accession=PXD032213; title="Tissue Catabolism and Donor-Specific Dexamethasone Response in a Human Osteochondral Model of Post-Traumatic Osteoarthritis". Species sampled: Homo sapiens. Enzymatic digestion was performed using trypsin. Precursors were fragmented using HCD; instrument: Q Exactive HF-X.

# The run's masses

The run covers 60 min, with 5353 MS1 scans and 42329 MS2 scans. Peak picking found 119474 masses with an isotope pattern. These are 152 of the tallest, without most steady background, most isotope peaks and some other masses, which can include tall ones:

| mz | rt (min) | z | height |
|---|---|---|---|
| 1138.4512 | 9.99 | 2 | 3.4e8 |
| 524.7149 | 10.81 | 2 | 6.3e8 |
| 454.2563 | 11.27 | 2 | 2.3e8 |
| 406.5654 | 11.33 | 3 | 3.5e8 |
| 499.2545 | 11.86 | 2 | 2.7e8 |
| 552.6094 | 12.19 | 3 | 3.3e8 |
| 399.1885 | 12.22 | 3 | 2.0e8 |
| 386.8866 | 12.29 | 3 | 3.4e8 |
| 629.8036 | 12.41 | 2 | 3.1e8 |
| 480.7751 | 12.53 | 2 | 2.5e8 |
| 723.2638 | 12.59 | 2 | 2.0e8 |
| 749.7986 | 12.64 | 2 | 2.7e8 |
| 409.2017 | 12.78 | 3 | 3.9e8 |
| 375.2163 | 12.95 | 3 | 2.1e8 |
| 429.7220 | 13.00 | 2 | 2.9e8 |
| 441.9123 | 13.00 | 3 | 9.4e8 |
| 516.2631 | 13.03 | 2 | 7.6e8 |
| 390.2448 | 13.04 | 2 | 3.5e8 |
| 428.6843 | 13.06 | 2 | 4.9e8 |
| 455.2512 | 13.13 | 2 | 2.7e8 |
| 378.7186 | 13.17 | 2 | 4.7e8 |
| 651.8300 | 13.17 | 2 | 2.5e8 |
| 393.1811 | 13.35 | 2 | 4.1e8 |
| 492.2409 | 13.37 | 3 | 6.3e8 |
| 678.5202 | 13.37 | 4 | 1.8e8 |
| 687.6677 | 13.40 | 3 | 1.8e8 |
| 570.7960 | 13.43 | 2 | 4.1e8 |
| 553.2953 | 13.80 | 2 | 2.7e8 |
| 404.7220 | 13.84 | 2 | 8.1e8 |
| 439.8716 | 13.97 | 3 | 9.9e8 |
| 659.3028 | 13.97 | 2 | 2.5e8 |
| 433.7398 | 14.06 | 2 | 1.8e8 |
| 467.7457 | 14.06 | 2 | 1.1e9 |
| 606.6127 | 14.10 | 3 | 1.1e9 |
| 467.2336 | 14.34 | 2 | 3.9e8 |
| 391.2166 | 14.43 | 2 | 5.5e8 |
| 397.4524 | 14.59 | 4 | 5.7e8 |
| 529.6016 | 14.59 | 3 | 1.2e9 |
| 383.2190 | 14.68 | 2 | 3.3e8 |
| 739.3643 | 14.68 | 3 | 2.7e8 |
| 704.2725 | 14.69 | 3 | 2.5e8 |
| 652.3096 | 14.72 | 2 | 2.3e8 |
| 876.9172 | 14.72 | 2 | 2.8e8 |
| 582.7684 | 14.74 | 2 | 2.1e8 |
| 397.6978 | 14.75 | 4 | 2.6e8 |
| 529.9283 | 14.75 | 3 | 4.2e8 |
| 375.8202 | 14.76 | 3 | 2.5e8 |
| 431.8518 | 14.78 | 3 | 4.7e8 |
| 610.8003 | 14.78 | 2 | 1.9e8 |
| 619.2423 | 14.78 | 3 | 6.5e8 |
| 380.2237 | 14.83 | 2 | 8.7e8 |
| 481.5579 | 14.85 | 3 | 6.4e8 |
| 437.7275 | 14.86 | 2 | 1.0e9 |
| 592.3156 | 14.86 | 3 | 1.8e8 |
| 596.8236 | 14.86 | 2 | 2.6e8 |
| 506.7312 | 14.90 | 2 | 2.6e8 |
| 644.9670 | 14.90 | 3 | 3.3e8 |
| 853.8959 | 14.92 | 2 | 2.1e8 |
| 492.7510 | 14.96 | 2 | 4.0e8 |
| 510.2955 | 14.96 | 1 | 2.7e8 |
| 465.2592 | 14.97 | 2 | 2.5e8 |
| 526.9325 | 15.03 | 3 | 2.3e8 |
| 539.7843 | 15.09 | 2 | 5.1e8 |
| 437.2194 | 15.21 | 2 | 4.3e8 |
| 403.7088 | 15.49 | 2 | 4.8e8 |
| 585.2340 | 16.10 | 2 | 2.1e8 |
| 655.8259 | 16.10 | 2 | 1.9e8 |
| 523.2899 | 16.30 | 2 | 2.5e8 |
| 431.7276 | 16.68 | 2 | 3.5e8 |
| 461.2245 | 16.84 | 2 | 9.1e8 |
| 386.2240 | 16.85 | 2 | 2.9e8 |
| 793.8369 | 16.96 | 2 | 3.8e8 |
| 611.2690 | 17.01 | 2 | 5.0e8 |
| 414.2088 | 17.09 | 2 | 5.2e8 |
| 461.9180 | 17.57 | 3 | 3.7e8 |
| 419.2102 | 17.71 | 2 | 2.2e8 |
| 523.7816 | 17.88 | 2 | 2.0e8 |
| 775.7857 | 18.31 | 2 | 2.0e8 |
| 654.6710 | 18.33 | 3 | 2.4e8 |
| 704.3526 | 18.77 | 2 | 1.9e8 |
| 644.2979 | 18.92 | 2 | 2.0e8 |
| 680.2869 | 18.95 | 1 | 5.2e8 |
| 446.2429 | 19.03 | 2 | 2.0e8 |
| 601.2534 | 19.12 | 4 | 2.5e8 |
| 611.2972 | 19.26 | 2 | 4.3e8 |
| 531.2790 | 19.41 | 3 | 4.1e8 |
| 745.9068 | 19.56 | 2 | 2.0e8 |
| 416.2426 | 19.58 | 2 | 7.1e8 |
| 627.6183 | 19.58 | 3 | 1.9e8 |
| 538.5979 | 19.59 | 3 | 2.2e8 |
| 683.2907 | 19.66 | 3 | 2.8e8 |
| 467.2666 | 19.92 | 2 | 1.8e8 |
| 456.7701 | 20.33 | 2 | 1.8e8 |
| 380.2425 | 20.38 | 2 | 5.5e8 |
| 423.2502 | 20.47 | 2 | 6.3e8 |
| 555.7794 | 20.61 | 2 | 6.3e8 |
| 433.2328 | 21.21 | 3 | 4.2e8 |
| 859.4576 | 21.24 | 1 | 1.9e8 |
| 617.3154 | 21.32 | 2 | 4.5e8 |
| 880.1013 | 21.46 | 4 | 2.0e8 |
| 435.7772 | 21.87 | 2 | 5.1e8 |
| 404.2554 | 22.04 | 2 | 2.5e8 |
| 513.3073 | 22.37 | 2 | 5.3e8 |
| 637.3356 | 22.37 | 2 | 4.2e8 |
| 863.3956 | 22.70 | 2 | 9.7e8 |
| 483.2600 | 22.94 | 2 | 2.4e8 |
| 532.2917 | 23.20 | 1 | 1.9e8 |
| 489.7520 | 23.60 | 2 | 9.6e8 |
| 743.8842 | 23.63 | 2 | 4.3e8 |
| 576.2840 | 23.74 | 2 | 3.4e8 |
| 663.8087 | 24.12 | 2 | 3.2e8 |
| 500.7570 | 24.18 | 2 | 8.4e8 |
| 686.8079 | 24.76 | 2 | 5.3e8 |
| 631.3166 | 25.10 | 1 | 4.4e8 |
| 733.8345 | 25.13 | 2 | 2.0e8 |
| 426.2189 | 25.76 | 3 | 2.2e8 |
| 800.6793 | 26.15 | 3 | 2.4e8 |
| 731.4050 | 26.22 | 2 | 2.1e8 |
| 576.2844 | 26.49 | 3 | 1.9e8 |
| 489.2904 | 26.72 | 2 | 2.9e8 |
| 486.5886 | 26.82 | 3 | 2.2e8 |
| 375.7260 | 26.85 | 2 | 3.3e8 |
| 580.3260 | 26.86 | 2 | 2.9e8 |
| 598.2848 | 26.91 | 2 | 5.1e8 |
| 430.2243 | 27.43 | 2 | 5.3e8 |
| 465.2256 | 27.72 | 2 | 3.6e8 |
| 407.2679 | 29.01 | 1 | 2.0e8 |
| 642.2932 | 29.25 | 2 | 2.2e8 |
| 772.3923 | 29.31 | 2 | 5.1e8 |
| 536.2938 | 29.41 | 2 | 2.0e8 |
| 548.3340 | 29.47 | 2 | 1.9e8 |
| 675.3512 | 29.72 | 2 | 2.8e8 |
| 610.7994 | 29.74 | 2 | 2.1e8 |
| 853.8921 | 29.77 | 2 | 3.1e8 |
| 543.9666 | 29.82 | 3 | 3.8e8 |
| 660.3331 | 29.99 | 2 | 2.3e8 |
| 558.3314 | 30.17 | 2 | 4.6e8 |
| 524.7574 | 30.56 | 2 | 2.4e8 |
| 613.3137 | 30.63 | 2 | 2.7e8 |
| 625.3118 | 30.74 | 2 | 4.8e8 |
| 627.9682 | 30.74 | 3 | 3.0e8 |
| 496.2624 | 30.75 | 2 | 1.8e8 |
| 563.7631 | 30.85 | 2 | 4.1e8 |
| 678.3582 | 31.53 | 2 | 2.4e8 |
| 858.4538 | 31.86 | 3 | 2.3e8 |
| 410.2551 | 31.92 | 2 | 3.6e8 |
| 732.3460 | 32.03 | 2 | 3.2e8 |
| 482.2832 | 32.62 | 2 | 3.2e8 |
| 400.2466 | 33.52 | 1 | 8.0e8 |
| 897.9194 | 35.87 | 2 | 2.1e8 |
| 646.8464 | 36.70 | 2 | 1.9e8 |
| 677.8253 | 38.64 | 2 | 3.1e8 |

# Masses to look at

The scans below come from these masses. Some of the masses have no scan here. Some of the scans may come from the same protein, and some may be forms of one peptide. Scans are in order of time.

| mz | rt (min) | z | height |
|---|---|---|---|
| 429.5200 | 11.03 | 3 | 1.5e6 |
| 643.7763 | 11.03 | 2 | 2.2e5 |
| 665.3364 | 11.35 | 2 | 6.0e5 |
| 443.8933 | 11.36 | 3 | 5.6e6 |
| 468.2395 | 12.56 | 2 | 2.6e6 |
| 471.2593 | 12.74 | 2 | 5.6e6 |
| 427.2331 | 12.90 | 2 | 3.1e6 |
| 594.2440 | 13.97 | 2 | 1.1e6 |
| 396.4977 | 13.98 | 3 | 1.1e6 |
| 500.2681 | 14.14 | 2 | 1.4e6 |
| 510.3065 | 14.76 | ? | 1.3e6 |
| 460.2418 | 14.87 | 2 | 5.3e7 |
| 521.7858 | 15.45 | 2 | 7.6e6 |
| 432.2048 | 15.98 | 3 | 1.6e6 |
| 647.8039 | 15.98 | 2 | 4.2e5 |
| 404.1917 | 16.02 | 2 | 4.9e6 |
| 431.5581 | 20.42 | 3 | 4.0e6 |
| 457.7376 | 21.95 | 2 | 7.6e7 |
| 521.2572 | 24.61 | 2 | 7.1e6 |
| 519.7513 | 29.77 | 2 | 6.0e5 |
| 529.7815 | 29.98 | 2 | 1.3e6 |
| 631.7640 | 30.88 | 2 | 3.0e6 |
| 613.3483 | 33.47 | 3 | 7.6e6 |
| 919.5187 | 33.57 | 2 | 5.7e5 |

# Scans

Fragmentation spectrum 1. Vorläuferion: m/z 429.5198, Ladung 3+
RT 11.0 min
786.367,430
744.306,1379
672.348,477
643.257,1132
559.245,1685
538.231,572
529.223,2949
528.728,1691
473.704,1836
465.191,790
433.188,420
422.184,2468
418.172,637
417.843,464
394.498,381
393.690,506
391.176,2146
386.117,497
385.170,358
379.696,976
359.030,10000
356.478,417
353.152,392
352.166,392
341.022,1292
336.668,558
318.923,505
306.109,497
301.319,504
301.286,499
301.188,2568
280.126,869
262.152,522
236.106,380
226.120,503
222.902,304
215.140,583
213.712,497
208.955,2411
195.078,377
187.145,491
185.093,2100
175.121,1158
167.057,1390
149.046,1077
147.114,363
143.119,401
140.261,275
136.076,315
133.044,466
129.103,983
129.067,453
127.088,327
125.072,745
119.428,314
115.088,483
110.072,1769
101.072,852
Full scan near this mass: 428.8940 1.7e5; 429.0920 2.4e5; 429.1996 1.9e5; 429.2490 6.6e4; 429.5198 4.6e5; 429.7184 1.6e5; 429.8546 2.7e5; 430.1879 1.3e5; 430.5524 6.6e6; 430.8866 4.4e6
Fragment assignments: 529.223 is y8-NH3^2; 422.184 is y3; 391.176 is y9^3; 185.093 is a2; 473.704 is y7^2; 110.072 is H immonium; 528.728 is y8-H2O^2; 559.245 is y4; 175.121 is y1; 280.126 is y4^2; 101.072 is Q immonium; 465.191 is y7-NH3^2; 336.668 is y5^2; 262.152 is y2; 393.690 is y6^2; 133.044 is C(cam) immonium; 786.367 is y6; 433.188 is b7^2; 195.078 is b2-H2O; 385.170 is y6-NH3^2
Candidate: DPQC(+57.02)NLHC(+57.02)SR (prob. 0.99)
Protein: SPARC-related modular calcium-binding protein 1 (SMOC1, Q9H4F8)

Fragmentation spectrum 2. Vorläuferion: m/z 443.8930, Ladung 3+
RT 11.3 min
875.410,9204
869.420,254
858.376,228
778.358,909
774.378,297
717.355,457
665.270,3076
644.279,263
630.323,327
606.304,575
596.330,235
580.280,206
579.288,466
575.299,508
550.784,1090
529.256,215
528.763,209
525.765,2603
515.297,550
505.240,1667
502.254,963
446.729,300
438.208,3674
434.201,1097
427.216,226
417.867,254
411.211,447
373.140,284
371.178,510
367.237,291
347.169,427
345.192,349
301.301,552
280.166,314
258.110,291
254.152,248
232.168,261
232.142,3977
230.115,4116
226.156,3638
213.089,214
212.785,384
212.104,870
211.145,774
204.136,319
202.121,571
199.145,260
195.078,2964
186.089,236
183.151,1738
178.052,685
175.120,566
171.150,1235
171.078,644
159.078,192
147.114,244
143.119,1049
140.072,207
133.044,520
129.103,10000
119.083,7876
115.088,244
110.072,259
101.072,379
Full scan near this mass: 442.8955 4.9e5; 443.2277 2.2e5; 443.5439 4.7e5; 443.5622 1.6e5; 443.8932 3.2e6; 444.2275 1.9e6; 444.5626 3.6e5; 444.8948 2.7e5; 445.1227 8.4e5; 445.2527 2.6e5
Fragment assignments: 875.410 is y8; 230.115 is b2; 232.142 is y2; 438.208 is y8^2; 226.156 is int. PK; 665.270 is y6; 183.151 is int. PI-CO; 505.240 is y5; 434.201 is y4; 550.784 is y10^2; 502.254 is y9^2; 778.358 is y7; 212.104 is b2-H2O; 211.145 is int. PI; 606.304 is y11-NH3^2; 202.121 is a2; 175.120 is y1; 133.044 is C(cam) immonium; 371.178 is int. PIC(+57.02); 347.169 is y3; 101.072 is Q immonium; 644.279 is int. PIC(+57.02)ASD; 596.330 is int. PKPIC(+57.02); 858.376 is y8-NH3; 213.089 is b2-NH3; 159.078 is int. AS
Candidate: TQPKPIC(+57.02)ASDGR (prob. 0.99)
Protein: SPARC-related modular calcium-binding protein 1 (SMOC1, Q9H4F8)

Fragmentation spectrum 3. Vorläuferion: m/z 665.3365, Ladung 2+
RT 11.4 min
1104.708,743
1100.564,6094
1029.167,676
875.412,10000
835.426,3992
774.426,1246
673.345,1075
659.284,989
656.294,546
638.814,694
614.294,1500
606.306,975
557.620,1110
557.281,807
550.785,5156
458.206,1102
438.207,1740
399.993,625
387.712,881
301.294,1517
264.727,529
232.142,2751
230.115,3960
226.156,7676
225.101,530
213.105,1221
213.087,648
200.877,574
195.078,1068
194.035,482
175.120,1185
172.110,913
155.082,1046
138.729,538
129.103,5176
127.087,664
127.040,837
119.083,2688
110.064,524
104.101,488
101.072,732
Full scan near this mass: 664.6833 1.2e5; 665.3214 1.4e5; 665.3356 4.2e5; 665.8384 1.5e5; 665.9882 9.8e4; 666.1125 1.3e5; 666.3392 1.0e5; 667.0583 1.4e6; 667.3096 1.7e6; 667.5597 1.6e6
The same neutral mass as scan 2, at another charge and at about the same time. Recurring here: that scan's b2, y1, y2, y8, y8^2 and y10^2.
Fragment assignments: 875.412 is y8; 226.156 is int. PK; 1100.564 is y10; 550.785 is y10^2; 230.115 is b2; 232.142 is y2; 438.207 is y8^2; 175.120 is y1; 606.306 is y11-NH3^2; 101.072 is Q immonium; 213.087 is b2-NH3
Candidate: TQPKPIC(+57.02)ASDGR (prob. 0.90)
Protein: SPARC-related modular calcium-binding protein 1 (SMOC1, Q9H4F8)

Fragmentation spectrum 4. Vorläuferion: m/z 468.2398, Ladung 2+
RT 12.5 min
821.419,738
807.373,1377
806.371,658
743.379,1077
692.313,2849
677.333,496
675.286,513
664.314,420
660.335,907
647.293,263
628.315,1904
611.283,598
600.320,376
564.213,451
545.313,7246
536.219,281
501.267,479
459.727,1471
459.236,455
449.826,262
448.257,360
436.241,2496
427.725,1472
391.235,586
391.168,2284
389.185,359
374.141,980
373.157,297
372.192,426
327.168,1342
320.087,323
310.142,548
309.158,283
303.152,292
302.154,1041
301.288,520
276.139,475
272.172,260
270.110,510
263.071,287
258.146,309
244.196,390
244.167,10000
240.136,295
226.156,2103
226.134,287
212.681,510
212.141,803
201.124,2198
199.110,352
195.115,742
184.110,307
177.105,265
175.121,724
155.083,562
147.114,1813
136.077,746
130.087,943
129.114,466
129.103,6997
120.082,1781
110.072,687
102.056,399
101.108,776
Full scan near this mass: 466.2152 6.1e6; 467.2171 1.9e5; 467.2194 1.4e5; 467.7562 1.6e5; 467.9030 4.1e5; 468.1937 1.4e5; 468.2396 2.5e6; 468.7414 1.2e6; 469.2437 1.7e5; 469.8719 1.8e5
Fragment assignments: 244.167 is y2; 545.313 is y5; 129.103 is y1-H2O; 692.313 is b6; 436.241 is prec-CH4SO^2; 391.168 is b3; 226.156 is y2-H2O; 628.315 is b6-CH4SO; 147.114 is y1; 120.082 is F immonium; 459.727 is prec-NH3^2; 807.373 is y7; 327.168 is b3-CH4SO; 743.379 is y7-CH4SO; 302.154 is int. PGF; 374.141 is b3-NH3; 130.087 is y1-NH3; 660.335 is y6; 212.141 is b2-CH4SO; 101.108 is a1; 391.235 is y3; 155.083 is int. PG; 675.286 is b6-NH3; 270.110 is int. DPG; 276.139 is b2; 459.236 is prec-H2O^2; 664.314 is a6; 448.257 is y4; 373.157 is b3-H2O; 263.071 is int. M(+15.99)D
Candidate: KM(+15.99)DPGFPK (prob. 0.99)
Protein: 72 kDa type IV collagenase (MMP2, P08253)

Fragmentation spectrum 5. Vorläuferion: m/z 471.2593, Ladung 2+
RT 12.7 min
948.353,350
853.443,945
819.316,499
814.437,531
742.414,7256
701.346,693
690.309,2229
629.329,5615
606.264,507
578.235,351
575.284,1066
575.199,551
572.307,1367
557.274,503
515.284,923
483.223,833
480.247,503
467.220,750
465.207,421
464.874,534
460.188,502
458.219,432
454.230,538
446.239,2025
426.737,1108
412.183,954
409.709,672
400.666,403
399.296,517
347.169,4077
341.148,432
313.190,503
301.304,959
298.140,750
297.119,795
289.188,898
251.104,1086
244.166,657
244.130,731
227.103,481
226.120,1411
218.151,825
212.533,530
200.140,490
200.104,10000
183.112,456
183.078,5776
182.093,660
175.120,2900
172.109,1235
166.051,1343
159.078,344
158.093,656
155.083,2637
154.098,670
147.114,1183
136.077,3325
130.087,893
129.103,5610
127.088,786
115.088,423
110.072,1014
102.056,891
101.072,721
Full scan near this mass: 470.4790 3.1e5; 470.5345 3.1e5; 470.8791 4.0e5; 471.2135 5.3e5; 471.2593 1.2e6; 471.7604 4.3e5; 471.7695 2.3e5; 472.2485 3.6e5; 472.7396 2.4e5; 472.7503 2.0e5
Fragment assignments: 200.104 is b2; 742.414 is y8; 183.078 is b2-NH3; 629.329 is y7; 129.103 is y1-H2O; 155.083 is int. GP; 572.307 is y6; 172.109 is a2; 147.114 is y1; 426.737 is y9-H2O^2; 853.443 is y9-NH3; 515.284 is y5; 289.188 is y3; 130.087 is y1-NH3; 102.056 is E immonium; 218.151 is y2; 127.088 is int. GP-CO; 298.140 is int. PEA; 101.072 is Q immonium; 182.093 is b2-H2O; 313.190 is b3; 200.140 is y2-H2O; 227.103 is int. PE; 341.148 is int. GGPE
Candidate: AQLGGPEAAK (prob. 0.99)
Protein: Heat shock protein beta-1 (HSPB1, P04792)
Probably co-isolated: QADYDKDEVGDR [z=3] - 175.120 is y1; 347.169 is y3; 446.239 is y4; 575.284 is y5; 690.309 is y6

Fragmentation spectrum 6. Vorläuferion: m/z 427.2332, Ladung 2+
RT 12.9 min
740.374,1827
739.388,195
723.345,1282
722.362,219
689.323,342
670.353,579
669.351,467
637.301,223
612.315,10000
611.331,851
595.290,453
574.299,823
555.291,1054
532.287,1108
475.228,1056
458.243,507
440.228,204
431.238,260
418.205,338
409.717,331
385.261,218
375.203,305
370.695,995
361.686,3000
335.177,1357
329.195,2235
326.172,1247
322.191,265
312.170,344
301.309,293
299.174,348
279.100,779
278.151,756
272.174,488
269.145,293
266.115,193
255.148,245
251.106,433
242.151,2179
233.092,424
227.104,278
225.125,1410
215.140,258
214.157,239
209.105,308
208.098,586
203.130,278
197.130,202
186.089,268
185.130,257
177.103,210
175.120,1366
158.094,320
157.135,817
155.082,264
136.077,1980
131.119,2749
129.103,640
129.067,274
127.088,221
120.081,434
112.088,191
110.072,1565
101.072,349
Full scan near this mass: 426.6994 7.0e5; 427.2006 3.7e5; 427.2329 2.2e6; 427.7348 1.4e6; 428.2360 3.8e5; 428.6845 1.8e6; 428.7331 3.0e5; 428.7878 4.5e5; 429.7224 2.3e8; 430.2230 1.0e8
Fragment assignments: 612.315 is y6; 329.195 is y3; 242.151 is b3; 175.120 is y1; 555.291 is y5; 278.151 is y5^2; 458.243 is y4; 272.174 is y2; 595.290 is y6-NH3; 101.072 is a2; 299.174 is b4; 312.170 is y3-NH3; 158.094 is y1-NH3; 129.067 is b2; 255.148 is y2-NH3; 214.157 is a3; 440.228 is y4-H2O; 112.088 is R-NH3 immonium
Candidate: AGLGPQ(+0.98)GPR (prob. 0.99)
Protein: Neurogenic locus notch homolog protein 3 (NOTCH3, Q9UM47)

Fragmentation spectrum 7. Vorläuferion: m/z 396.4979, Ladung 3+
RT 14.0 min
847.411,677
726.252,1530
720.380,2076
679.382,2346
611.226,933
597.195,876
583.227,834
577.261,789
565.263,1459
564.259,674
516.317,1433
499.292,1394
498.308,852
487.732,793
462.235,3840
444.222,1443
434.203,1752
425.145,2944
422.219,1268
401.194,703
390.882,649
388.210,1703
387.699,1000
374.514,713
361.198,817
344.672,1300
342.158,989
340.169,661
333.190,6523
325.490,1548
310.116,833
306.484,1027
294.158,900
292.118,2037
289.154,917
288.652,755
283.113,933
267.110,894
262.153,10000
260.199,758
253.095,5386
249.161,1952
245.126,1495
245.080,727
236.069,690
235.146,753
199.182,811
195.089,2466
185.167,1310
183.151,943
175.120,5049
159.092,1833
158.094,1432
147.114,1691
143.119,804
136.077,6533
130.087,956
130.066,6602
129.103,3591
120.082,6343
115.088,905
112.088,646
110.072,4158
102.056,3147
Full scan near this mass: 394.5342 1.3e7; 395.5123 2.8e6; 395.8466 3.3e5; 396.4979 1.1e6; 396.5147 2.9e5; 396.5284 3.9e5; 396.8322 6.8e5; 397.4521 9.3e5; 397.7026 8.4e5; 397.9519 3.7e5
Fragment assignments: 262.153 is y2; 333.190 is y3; 253.095 is b2; 175.120 is y1; 110.072 is H immonium; 462.235 is y4; 102.056 is E immonium; 425.145 is b4; 159.092 is W immonium; 726.252 is b6; 245.126 is y2-NH3; 444.222 is y4-H2O; 158.094 is y1-NH3; 611.226 is b5; 583.227 is a5; 310.116 is b3; 577.261 is y5; 112.088 is R-NH3 immonium
Candidate: DHGDWDEASR (prob. 0.99)
Protein: Protein CREG1 (CREG1, O75629)

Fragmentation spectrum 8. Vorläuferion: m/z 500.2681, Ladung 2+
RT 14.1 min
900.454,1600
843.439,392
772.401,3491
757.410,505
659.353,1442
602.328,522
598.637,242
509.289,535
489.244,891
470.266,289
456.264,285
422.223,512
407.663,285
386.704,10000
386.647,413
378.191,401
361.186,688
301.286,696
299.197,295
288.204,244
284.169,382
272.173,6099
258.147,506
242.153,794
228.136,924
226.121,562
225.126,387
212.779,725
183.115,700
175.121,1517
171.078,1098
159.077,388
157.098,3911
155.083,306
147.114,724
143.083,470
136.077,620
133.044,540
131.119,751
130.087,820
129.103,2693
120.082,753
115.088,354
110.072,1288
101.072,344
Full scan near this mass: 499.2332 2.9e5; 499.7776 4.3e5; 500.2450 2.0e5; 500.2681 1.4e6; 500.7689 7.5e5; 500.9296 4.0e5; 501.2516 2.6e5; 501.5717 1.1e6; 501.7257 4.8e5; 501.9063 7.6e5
Fragment assignments: 386.704 is y7^2; 157.098 is b2; 772.401 is y7; 129.103 is a2; 900.454 is y9; 175.121 is y1; 659.353 is y6; 171.078 is int. P(+15.99)G; 228.136 is b3; 489.244 is y4; 242.153 is int. LQ; 361.186 is y3; 602.328 is y5; 422.223 is y8^2; 143.083 is int. P(+15.99)G-CO; 378.191 is y7-NH3^2; 843.439 is y8; 101.072 is Q immonium
Candidate: VGAP(+15.99)GLQGER (prob. 0.90)
Protein: Collagen alpha-1(XXII) chain (COL22A1, Q8NFW1)

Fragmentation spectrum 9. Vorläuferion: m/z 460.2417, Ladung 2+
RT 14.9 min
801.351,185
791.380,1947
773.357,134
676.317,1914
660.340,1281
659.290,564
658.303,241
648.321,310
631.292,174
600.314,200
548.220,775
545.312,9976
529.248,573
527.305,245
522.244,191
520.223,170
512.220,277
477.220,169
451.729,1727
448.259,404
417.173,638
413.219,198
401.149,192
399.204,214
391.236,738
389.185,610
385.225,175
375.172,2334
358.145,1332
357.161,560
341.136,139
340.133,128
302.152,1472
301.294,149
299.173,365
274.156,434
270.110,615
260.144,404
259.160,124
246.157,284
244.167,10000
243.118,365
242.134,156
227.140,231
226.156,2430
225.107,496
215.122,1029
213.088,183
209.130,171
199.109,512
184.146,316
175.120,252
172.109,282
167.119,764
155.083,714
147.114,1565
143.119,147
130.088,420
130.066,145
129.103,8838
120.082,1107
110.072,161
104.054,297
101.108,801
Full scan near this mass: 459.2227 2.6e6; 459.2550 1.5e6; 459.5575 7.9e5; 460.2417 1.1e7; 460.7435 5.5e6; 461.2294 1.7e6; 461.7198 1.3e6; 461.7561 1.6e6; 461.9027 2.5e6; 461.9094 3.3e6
Relative to scan 4, the neutral mass is about 16.00 Da lighter. Recurring here: scan 4's y1, y2, y3, y4, y5 and y6. Moved by the same mass: that scan's b2 to 260.144, b3 to 375.172, b6 to 676.317, y7 to 791.380.
Fragment assignments: 244.167 is y2; 545.312 is y5; 129.103 is y1-H2O; 226.156 is y2-H2O; 375.172 is b3; 791.380 is y7; 676.317 is b6; 451.729 is prec-NH3^2; 147.114 is y1; 302.152 is int. PGF; 358.145 is b3-NH3; 660.340 is y6; 120.082 is F immonium; 101.108 is a1; 391.236 is y3; 155.083 is int. PG; 270.110 is int. DPG; 529.248 is b5; 659.290 is b6-NH3; 357.161 is b3-H2O; 130.088 is y1-NH3; 448.259 is y4; 260.144 is b2; 243.118 is b2-NH3; 648.321 is a6; 104.054 is M immonium; 512.220 is b5-NH3; 658.303 is b6-H2O; 227.140 is y2-NH3; 399.204 is int. PGFP; 401.149 is int. MDPG; 213.088 is int. DP; 242.134 is b2-H2O
Candidate: KMDPGFPK (prob. 0.99)
Protein: 72 kDa type IV collagenase (MMP2, P08253)

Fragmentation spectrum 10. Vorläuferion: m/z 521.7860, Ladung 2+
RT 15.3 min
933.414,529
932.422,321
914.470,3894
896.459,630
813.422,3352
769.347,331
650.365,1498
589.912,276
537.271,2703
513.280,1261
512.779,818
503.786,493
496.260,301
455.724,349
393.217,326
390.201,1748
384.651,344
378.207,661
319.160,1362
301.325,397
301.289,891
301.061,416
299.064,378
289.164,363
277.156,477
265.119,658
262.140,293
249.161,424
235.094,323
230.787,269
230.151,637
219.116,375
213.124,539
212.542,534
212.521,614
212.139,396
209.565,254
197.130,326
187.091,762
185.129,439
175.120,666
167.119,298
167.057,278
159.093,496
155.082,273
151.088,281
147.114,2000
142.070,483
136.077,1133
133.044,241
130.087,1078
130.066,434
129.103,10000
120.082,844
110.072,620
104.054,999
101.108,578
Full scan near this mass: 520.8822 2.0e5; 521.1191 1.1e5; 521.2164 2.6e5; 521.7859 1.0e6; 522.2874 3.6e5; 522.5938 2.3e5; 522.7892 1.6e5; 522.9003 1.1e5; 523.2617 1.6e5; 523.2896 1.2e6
Fragment assignments: 129.103 is y1-H2O; 914.470 is y8; 813.422 is y7; 537.271 is y5; 147.114 is y1; 390.201 is y4; 319.160 is y3; 136.077 is Y immonium; 130.087 is y1-NH3; 120.082 is F immonium; 512.779 is prec-H2O^2; 187.091 is y4-NH3^2; 378.207 is int. TYI; 265.119 is int. TY; 230.151 is b2; 896.459 is b8; 101.108 is a1; 213.124 is b2-NH3; 277.156 is int. YI; 249.161 is int. YI-CO; 212.139 is b2-H2O; 219.116 is int. FA; 393.217 is b3; 262.140 is y2
Candidate: KTYIFAGDK (prob. 0.99)
Protein: 72 kDa type IV collagenase (MMP2, P08253)

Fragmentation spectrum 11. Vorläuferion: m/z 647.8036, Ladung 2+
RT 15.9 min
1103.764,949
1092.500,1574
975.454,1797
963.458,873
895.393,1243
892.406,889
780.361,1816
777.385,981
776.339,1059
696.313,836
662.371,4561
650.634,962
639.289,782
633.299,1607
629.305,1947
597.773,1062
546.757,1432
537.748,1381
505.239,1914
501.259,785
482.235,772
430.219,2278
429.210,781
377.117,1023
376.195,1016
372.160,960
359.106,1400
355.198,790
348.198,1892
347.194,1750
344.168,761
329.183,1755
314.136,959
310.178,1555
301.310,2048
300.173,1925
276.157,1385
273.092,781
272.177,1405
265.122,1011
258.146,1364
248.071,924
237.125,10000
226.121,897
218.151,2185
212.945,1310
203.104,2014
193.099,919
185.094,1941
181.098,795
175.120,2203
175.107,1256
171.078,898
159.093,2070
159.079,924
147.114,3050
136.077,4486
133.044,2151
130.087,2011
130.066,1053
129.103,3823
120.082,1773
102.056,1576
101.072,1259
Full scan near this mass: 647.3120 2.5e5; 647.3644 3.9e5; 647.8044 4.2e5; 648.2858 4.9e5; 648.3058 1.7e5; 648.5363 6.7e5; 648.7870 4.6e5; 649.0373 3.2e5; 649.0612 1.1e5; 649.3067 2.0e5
Fragment assignments: 662.371 is y5; 175.120 is y1; 203.104 is b2; 185.094 is b2-H2O; 120.082 is F immonium; 102.056 is E immonium; 1092.500 is y9; 546.757 is y9^2; 537.748 is y9-H2O^2; 175.107 is a2; 777.385 is y6; 314.136 is b3-H2O; 892.406 is y7; 963.458 is y8; 639.289 is prec-NH3^2; 482.235 is y8^2
Candidate: TTEADDPFKDR (prob. 0.99)
Protein: SPARC-related modular calcium-binding protein 1 (SMOC1, Q9H4F8)

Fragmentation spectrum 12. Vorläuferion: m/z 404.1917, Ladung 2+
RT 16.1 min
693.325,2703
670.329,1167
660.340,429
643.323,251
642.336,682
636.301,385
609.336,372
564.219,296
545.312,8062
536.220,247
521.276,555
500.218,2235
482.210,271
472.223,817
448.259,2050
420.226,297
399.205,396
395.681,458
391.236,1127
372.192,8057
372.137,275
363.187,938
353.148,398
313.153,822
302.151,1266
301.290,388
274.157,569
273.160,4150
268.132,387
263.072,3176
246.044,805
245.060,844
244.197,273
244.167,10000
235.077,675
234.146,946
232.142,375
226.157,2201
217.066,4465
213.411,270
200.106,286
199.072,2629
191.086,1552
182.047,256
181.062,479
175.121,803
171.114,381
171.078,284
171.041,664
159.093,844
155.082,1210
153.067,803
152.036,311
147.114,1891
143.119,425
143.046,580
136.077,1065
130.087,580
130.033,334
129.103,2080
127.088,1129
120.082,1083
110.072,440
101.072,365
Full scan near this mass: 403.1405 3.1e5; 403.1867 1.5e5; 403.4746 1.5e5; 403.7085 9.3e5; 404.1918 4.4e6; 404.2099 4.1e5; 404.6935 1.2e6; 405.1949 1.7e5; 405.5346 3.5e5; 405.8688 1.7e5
Against scan 4, this peptide measures about 128.10 Da lighter. The peaks in common include scan 4's y1, y2, y3, y4, y5 and y6. Moved by the same mass: scan 4's b3 to 263.072 (b2 here), b6 to 564.219 (b5 here).
Fragment assignments: 244.167 is y2; 545.312 is y5; 372.192 is prec-CH4SO^2; 273.160 is y5^2; 263.072 is b2; 199.072 is b2-CH4SO; 500.218 is b5-CH4SO; 226.157 is y2-H2O; 129.103 is y1-H2O; 448.259 is y4; 147.114 is y1; 302.151 is int. PGF; 155.082 is int. PG; 127.088 is int. PG-CO; 391.236 is y3; 120.082 is F immonium; 245.060 is b2-H2O; 642.336 is y6-H2O; 235.077 is a2; 130.087 is y1-NH3; 395.681 is prec-NH3^2; 660.340 is y6; 353.148 is b4-CH4SO; 399.205 is int. PGFP; 564.219 is b5; 536.220 is a5
Candidate: M(+15.99)DPGFPK (prob. 0.99)
Protein: 72 kDa type IV collagenase (MMP2, P08253)
Probably co-isolated: IGDTWSK [z=2] - 171.114 is b2; 234.146 is y2; 420.226 is y3; 521.276 is y4; 636.301 is y5; 693.325 is y6

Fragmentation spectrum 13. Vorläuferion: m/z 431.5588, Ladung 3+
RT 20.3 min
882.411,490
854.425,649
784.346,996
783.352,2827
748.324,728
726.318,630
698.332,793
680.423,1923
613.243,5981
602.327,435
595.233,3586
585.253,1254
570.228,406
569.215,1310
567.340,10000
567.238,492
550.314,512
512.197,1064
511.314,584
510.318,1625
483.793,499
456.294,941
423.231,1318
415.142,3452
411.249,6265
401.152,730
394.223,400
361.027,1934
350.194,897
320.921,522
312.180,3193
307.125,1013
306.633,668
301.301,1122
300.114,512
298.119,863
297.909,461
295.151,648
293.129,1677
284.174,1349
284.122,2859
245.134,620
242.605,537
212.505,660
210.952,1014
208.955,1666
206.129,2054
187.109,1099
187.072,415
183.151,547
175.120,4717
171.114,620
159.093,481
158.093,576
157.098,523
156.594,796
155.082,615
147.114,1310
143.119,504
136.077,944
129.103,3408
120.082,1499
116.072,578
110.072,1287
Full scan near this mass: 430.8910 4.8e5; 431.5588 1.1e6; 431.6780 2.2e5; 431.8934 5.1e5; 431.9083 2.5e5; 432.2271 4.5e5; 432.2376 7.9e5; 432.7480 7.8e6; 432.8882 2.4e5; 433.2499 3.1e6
Fragment assignments: 567.340 is y5; 411.249 is y3; 613.243 is b5; 175.120 is y1; 595.233 is b5-H2O; 415.142 is b3; 129.103 is int. GV-CO; 312.180 is y2; 783.352 is b7; 206.129 is y3^2; 680.423 is y6; 510.318 is y4; 284.174 is y5^2; 110.072 is H immonium; 585.253 is a5; 512.197 is b4; 307.125 is b5^2; 298.119 is b5-H2O^2; 156.594 is y2^2; 295.151 is y2-NH3; 171.114 is int. LG; 158.093 is y1-NH3; 157.098 is int. GV; 300.114 is b2; 550.314 is y5-NH3; 143.119 is int. LG-CO; 394.223 is y3-NH3
Candidate: C(+39.99)RDPTLGVVHR (prob. 0.75)
Protein: SPARC-related modular calcium-binding protein 1 (SMOC1, Q9H4F8), if the peptide is right

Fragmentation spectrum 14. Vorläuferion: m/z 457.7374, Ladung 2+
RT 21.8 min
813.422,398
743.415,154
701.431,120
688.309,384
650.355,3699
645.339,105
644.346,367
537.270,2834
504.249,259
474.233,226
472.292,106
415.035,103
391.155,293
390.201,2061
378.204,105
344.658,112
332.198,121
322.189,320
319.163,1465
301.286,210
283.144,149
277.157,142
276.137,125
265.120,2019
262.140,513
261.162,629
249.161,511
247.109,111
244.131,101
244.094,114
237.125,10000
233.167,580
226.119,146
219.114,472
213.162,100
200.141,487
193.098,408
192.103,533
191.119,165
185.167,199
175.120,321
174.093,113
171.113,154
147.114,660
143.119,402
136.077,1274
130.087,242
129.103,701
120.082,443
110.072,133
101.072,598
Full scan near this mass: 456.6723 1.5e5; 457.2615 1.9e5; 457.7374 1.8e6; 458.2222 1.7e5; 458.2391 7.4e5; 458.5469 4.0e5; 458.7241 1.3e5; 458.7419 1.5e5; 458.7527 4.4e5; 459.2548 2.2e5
Compared with scan 10, the neutral mass is about 128.10 Da lighter. The peaks in common include that scan's y1, y2, y3, y4, y5 and y7. Shifted by that mass: that scan's b3 to 265.120 (b2 here).
Fragment assignments: 237.125 is a2; 650.355 is y6; 537.270 is y5; 390.201 is y4; 265.120 is b2; 319.163 is y3; 136.077 is Y immonium; 129.103 is y1-H2O; 147.114 is y1; 261.162 is int. IF; 233.167 is int. IF-CO; 262.140 is y2; 249.161 is int. YI-CO; 219.114 is int. FA; 120.082 is F immonium; 813.422 is y7; 130.087 is y1-NH3; 191.119 is int. FA-CO; 277.157 is int. YI; 276.137 is int. FAG; 332.198 is int. IFA; 244.094 is int. AGD; 247.109 is b2-H2O; 378.204 is b3; 244.131 is y2-H2O
Candidate: TYIFAGDK (prob. 0.99)
Protein: 72 kDa type IV collagenase (MMP2, P08253)

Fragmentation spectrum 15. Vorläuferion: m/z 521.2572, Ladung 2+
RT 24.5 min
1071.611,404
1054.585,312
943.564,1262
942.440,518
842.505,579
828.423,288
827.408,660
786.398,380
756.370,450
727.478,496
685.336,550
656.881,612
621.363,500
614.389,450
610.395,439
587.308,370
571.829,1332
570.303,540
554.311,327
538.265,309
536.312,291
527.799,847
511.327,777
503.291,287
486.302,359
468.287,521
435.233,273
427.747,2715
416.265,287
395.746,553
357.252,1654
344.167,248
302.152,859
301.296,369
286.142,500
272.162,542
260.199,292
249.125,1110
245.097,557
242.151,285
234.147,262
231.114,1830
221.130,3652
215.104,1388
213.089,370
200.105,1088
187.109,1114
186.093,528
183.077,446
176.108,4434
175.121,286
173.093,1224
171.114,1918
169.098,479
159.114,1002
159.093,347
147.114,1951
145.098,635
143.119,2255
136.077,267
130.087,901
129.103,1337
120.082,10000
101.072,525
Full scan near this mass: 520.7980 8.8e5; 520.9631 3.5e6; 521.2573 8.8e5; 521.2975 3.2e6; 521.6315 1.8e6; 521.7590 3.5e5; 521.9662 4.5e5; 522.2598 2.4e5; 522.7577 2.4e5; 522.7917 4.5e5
Fragment assignments: 120.082 is F immonium; 147.114 is y1; 215.104 is b2; 129.103 is y1-H2O; 187.109 is a2; 130.087 is y1-NH3; 827.408 is y7; 685.336 is y5; 942.440 is y8; 286.142 is b3; 756.370 is y6; 159.093 is W immonium; 538.265 is y4; 234.147 is y2
Candidate: VDAAFNW(+3.99)SK (prob. 0.90)
Protein: 72 kDa type IV collagenase (MMP2, P08253)

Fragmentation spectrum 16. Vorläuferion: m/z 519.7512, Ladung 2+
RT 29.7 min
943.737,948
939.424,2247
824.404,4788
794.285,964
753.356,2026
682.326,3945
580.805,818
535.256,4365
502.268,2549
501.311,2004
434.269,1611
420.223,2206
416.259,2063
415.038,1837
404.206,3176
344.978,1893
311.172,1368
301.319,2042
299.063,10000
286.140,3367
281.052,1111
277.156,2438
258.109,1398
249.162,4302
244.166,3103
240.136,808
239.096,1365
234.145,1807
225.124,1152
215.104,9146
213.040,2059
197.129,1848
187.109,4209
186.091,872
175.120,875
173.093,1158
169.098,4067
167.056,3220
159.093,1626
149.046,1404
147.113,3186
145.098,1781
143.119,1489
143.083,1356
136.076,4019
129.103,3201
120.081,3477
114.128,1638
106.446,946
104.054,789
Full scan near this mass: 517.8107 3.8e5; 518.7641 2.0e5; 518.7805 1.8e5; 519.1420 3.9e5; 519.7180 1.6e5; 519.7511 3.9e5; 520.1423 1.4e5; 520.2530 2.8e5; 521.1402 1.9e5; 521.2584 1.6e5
Relative to scan 15, the neutral mass is about 3.01 Da lighter. The peaks in common include that scan's b2, b3, y1 and y2. Shifted by that mass: that scan's y4 to 535.256, y5 to 682.326, y6 to 753.356, y7 to 824.404, y8 to 939.424.
Fragment assignments: 215.104 is b2; 824.404 is y7; 535.256 is y4; 187.109 is a2; 682.326 is y5; 120.081 is F immonium; 286.140 is b3; 129.103 is y1-H2O; 147.113 is y1; 939.424 is y8; 420.223 is y3; 753.356 is y6; 234.145 is y2; 159.093 is W immonium; 258.109 is int. DAA
Candidate: VDAAFN(+0.98)WSK (prob. 0.99)
Protein: 72 kDa type IV collagenase (MMP2, P08253)

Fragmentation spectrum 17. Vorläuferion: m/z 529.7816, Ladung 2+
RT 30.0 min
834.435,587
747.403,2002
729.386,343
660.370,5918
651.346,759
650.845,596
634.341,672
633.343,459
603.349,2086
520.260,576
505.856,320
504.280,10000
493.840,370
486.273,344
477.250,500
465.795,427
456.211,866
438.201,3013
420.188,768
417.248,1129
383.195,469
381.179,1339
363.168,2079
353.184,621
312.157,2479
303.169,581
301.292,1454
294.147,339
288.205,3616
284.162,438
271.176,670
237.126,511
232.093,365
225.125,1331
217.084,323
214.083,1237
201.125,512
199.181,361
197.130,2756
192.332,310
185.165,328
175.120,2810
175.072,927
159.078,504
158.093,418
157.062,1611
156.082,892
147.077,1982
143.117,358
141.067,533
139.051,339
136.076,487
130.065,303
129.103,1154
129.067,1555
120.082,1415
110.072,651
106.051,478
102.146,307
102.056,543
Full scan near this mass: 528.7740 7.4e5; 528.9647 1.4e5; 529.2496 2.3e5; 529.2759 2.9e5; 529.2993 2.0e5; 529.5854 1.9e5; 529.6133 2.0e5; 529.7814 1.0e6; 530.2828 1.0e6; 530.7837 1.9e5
Fragment assignments: 504.280 is y4; 660.370 is y6; 288.205 is y2; 438.201 is b5-H2O; 175.120 is y1; 197.130 is a2; 312.157 is b3; 603.349 is y5; 747.403 is y7; 147.077 is int. SS-CO; 157.062 is int. SS-H2O; 381.179 is b4-H2O; 225.125 is b2; 214.083 is int. SSG-H2O; 417.248 is y3; 175.072 is int. SS; 456.211 is b5; 271.176 is y2-NH3; 834.435 is y8; 102.056 is E immonium; 201.125 is int. LS; 284.162 is a3; 158.093 is y1-NH3; 232.093 is int. SSG; 486.273 is y4-H2O; 729.386 is y7-H2O; 294.147 is b3-H2O; 217.084 is int. SE
Candidate: (-17.03)-QLSSGVSEIR (prob. 0.99)
Protein: Heat shock protein beta-1 (HSPB1, P04792)

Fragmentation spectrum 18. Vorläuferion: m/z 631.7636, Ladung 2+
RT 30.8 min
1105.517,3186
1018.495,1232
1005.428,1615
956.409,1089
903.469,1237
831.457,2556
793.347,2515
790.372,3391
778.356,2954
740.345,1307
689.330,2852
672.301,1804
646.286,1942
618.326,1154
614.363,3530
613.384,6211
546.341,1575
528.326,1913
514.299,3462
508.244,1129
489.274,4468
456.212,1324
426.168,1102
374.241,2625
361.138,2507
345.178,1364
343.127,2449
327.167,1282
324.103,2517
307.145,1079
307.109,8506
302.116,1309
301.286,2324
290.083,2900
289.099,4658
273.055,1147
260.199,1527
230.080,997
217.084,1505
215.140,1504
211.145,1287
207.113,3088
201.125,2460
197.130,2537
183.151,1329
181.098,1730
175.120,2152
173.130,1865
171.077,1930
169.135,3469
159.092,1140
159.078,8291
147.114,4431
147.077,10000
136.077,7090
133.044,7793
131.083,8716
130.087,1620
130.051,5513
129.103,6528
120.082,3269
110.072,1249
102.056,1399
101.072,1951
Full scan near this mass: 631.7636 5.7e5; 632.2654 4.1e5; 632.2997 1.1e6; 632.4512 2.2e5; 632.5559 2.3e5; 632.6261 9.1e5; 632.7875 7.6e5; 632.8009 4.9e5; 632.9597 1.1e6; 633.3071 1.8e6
Fragment assignments: 147.077 is y1; 307.109 is y2; 133.044 is C(cam) immonium; 136.077 is Y immonium; 130.051 is y1-NH3; 289.099 is y2-H2O; 120.082 is F immonium; 290.083 is y2-NH3; 793.347 is b6; 101.072 is Q immonium; 646.286 is b5; 217.084 is b2; 345.178 is b3; 327.167 is b3-H2O; 159.092 is W immonium; 426.168 is int. DFY; 956.409 is b7
Candidate: TDKWDFYC(+57.02)Q (prob. 0.99)
Protein: Melanoma-derived growth regulatory protein (MIA, Q16674)

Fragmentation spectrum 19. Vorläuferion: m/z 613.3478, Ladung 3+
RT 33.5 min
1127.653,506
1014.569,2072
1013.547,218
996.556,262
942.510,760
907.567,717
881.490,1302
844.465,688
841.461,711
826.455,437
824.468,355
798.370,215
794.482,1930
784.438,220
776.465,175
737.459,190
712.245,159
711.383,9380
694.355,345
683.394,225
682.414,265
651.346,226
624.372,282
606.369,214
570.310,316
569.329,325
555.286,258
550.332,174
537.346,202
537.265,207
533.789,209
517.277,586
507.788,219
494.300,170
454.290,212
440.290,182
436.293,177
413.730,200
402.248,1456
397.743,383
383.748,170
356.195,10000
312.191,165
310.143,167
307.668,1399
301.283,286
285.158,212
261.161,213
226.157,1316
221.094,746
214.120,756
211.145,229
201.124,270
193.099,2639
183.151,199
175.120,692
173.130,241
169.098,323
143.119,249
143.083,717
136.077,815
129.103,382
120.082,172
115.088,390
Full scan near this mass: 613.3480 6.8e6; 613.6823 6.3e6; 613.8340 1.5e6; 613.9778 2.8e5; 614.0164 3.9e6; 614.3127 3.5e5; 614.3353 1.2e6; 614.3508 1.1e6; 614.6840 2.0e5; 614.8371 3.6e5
Fragment assignments: 356.195 is y6^2; 711.383 is y6; 193.099 is a2; 1014.569 is b10; 402.248 is y3; 307.668 is y5^2; 226.157 is int. PK; 881.490 is y8; 136.077 is Y immonium; 221.094 is b2; 175.120 is y1; 844.465 is b8; 517.277 is y4; 1127.653 is b11; 826.455 is b8-H2O; 824.468 is y7; 694.355 is y6-NH3; 624.372 is int. PKPLTS; 201.124 is int. SL; 996.556 is b10-H2O; 173.130 is int. SL-CO; 211.145 is int. PL; 507.788 is b10^2; 537.346 is int. PKPLT; 413.730 is b8-H2O^2; 183.151 is int. PL-CO; 440.290 is int. KPLT; 436.293 is int. PKPL; 310.143 is int. PPD; 312.191 is int. PLT
Candidate: GYPKPLTSLGLPPDVQR (prob. 0.99)
Protein: 72 kDa type IV collagenase (MMP2, P08253)
Probably co-isolated: AAAATGTIFTFR [z=2] - 143.083 is b2; 214.120 is b3; 285.158 is b4; 570.310 is y4; 683.394 is y5; 784.438 is y6; 841.461 is y7; 942.510 is y8; 1013.547 is y9

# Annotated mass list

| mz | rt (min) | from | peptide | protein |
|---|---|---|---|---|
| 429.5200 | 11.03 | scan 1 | DPQC(+57.02)NLHC(+57.02)SR | SMOC1 |
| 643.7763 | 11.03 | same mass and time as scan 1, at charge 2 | DPQC(+57.02)NLHC(+57.02)SR | SMOC1 |
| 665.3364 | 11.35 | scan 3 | TQPKPIC(+57.02)ASDGR | SMOC1 |
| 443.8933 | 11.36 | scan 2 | TQPKPIC(+57.02)ASDGR | SMOC1 |
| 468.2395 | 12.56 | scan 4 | KM(+15.99)DPGFPK | MMP2 |
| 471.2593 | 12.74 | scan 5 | AQLGGPEAAK | HSPB1 |
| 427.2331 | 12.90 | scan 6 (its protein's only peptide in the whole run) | AGLGPQ(+0.98)GPR | NOTCH3 (rests on one peptide) |
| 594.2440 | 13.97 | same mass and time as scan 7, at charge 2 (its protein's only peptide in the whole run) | DHGDWDEASR | CREG1 (rests on one peptide) |
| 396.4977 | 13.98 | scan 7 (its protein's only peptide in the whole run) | DHGDWDEASR | CREG1 (rests on one peptide) |
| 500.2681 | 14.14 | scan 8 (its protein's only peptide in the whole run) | VGAP(+15.99)GLQGER | COL22A1 (rests on one peptide) |
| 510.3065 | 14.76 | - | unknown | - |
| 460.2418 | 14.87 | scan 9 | KMDPGFPK | MMP2 |
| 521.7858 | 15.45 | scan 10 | KTYIFAGDK | MMP2 |
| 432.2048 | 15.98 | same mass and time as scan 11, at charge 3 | TTEADDPFKDR | SMOC1 |
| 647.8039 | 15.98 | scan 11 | TTEADDPFKDR | SMOC1 |
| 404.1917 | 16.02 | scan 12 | M(+15.99)DPGFPK | MMP2 |
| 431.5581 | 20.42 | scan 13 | C(+39.99)RDPTLGVVHR (uncertain) | SMOC1, if the peptide is right |
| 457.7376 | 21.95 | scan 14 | TYIFAGDK | MMP2 |
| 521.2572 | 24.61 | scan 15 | VDAAFNW(+3.99)SK | MMP2 |
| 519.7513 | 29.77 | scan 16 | VDAAFN(+0.98)WSK | MMP2 |
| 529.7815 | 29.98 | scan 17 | (-17.03)-QLSSGVSEIR | HSPB1 |
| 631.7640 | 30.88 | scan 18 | TDKWDFYC(+57.02)Q | MIA |
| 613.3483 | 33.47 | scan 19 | GYPKPLTSLGLPPDVQR | MMP2 |
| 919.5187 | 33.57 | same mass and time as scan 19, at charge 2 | GYPKPLTSLGLPPDVQR | MMP2 |

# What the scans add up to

- Scans 1, 2, 3 and 11: 3 peptides of SPARC-related modular calcium-binding protein 1 (SMOC1, Q9H4F8). These scans cover residues 40-61 and 300-310 of its 434 residues. Scan 13 may belong here too.
- Scans 4, 9, 10, 12, 14, 15, 16 and 19: 6 peptides of 72 kDa type IV collagenase (MMP2, P08253). These scans cover residues 551-576, 579-587 and 597-604 of its 660 residues.
- Scans 5 and 17: 2 peptides of Heat shock protein beta-1 (HSPB1, P04792). These scans cover residues 80-89 and 189-198 of its 205 residues.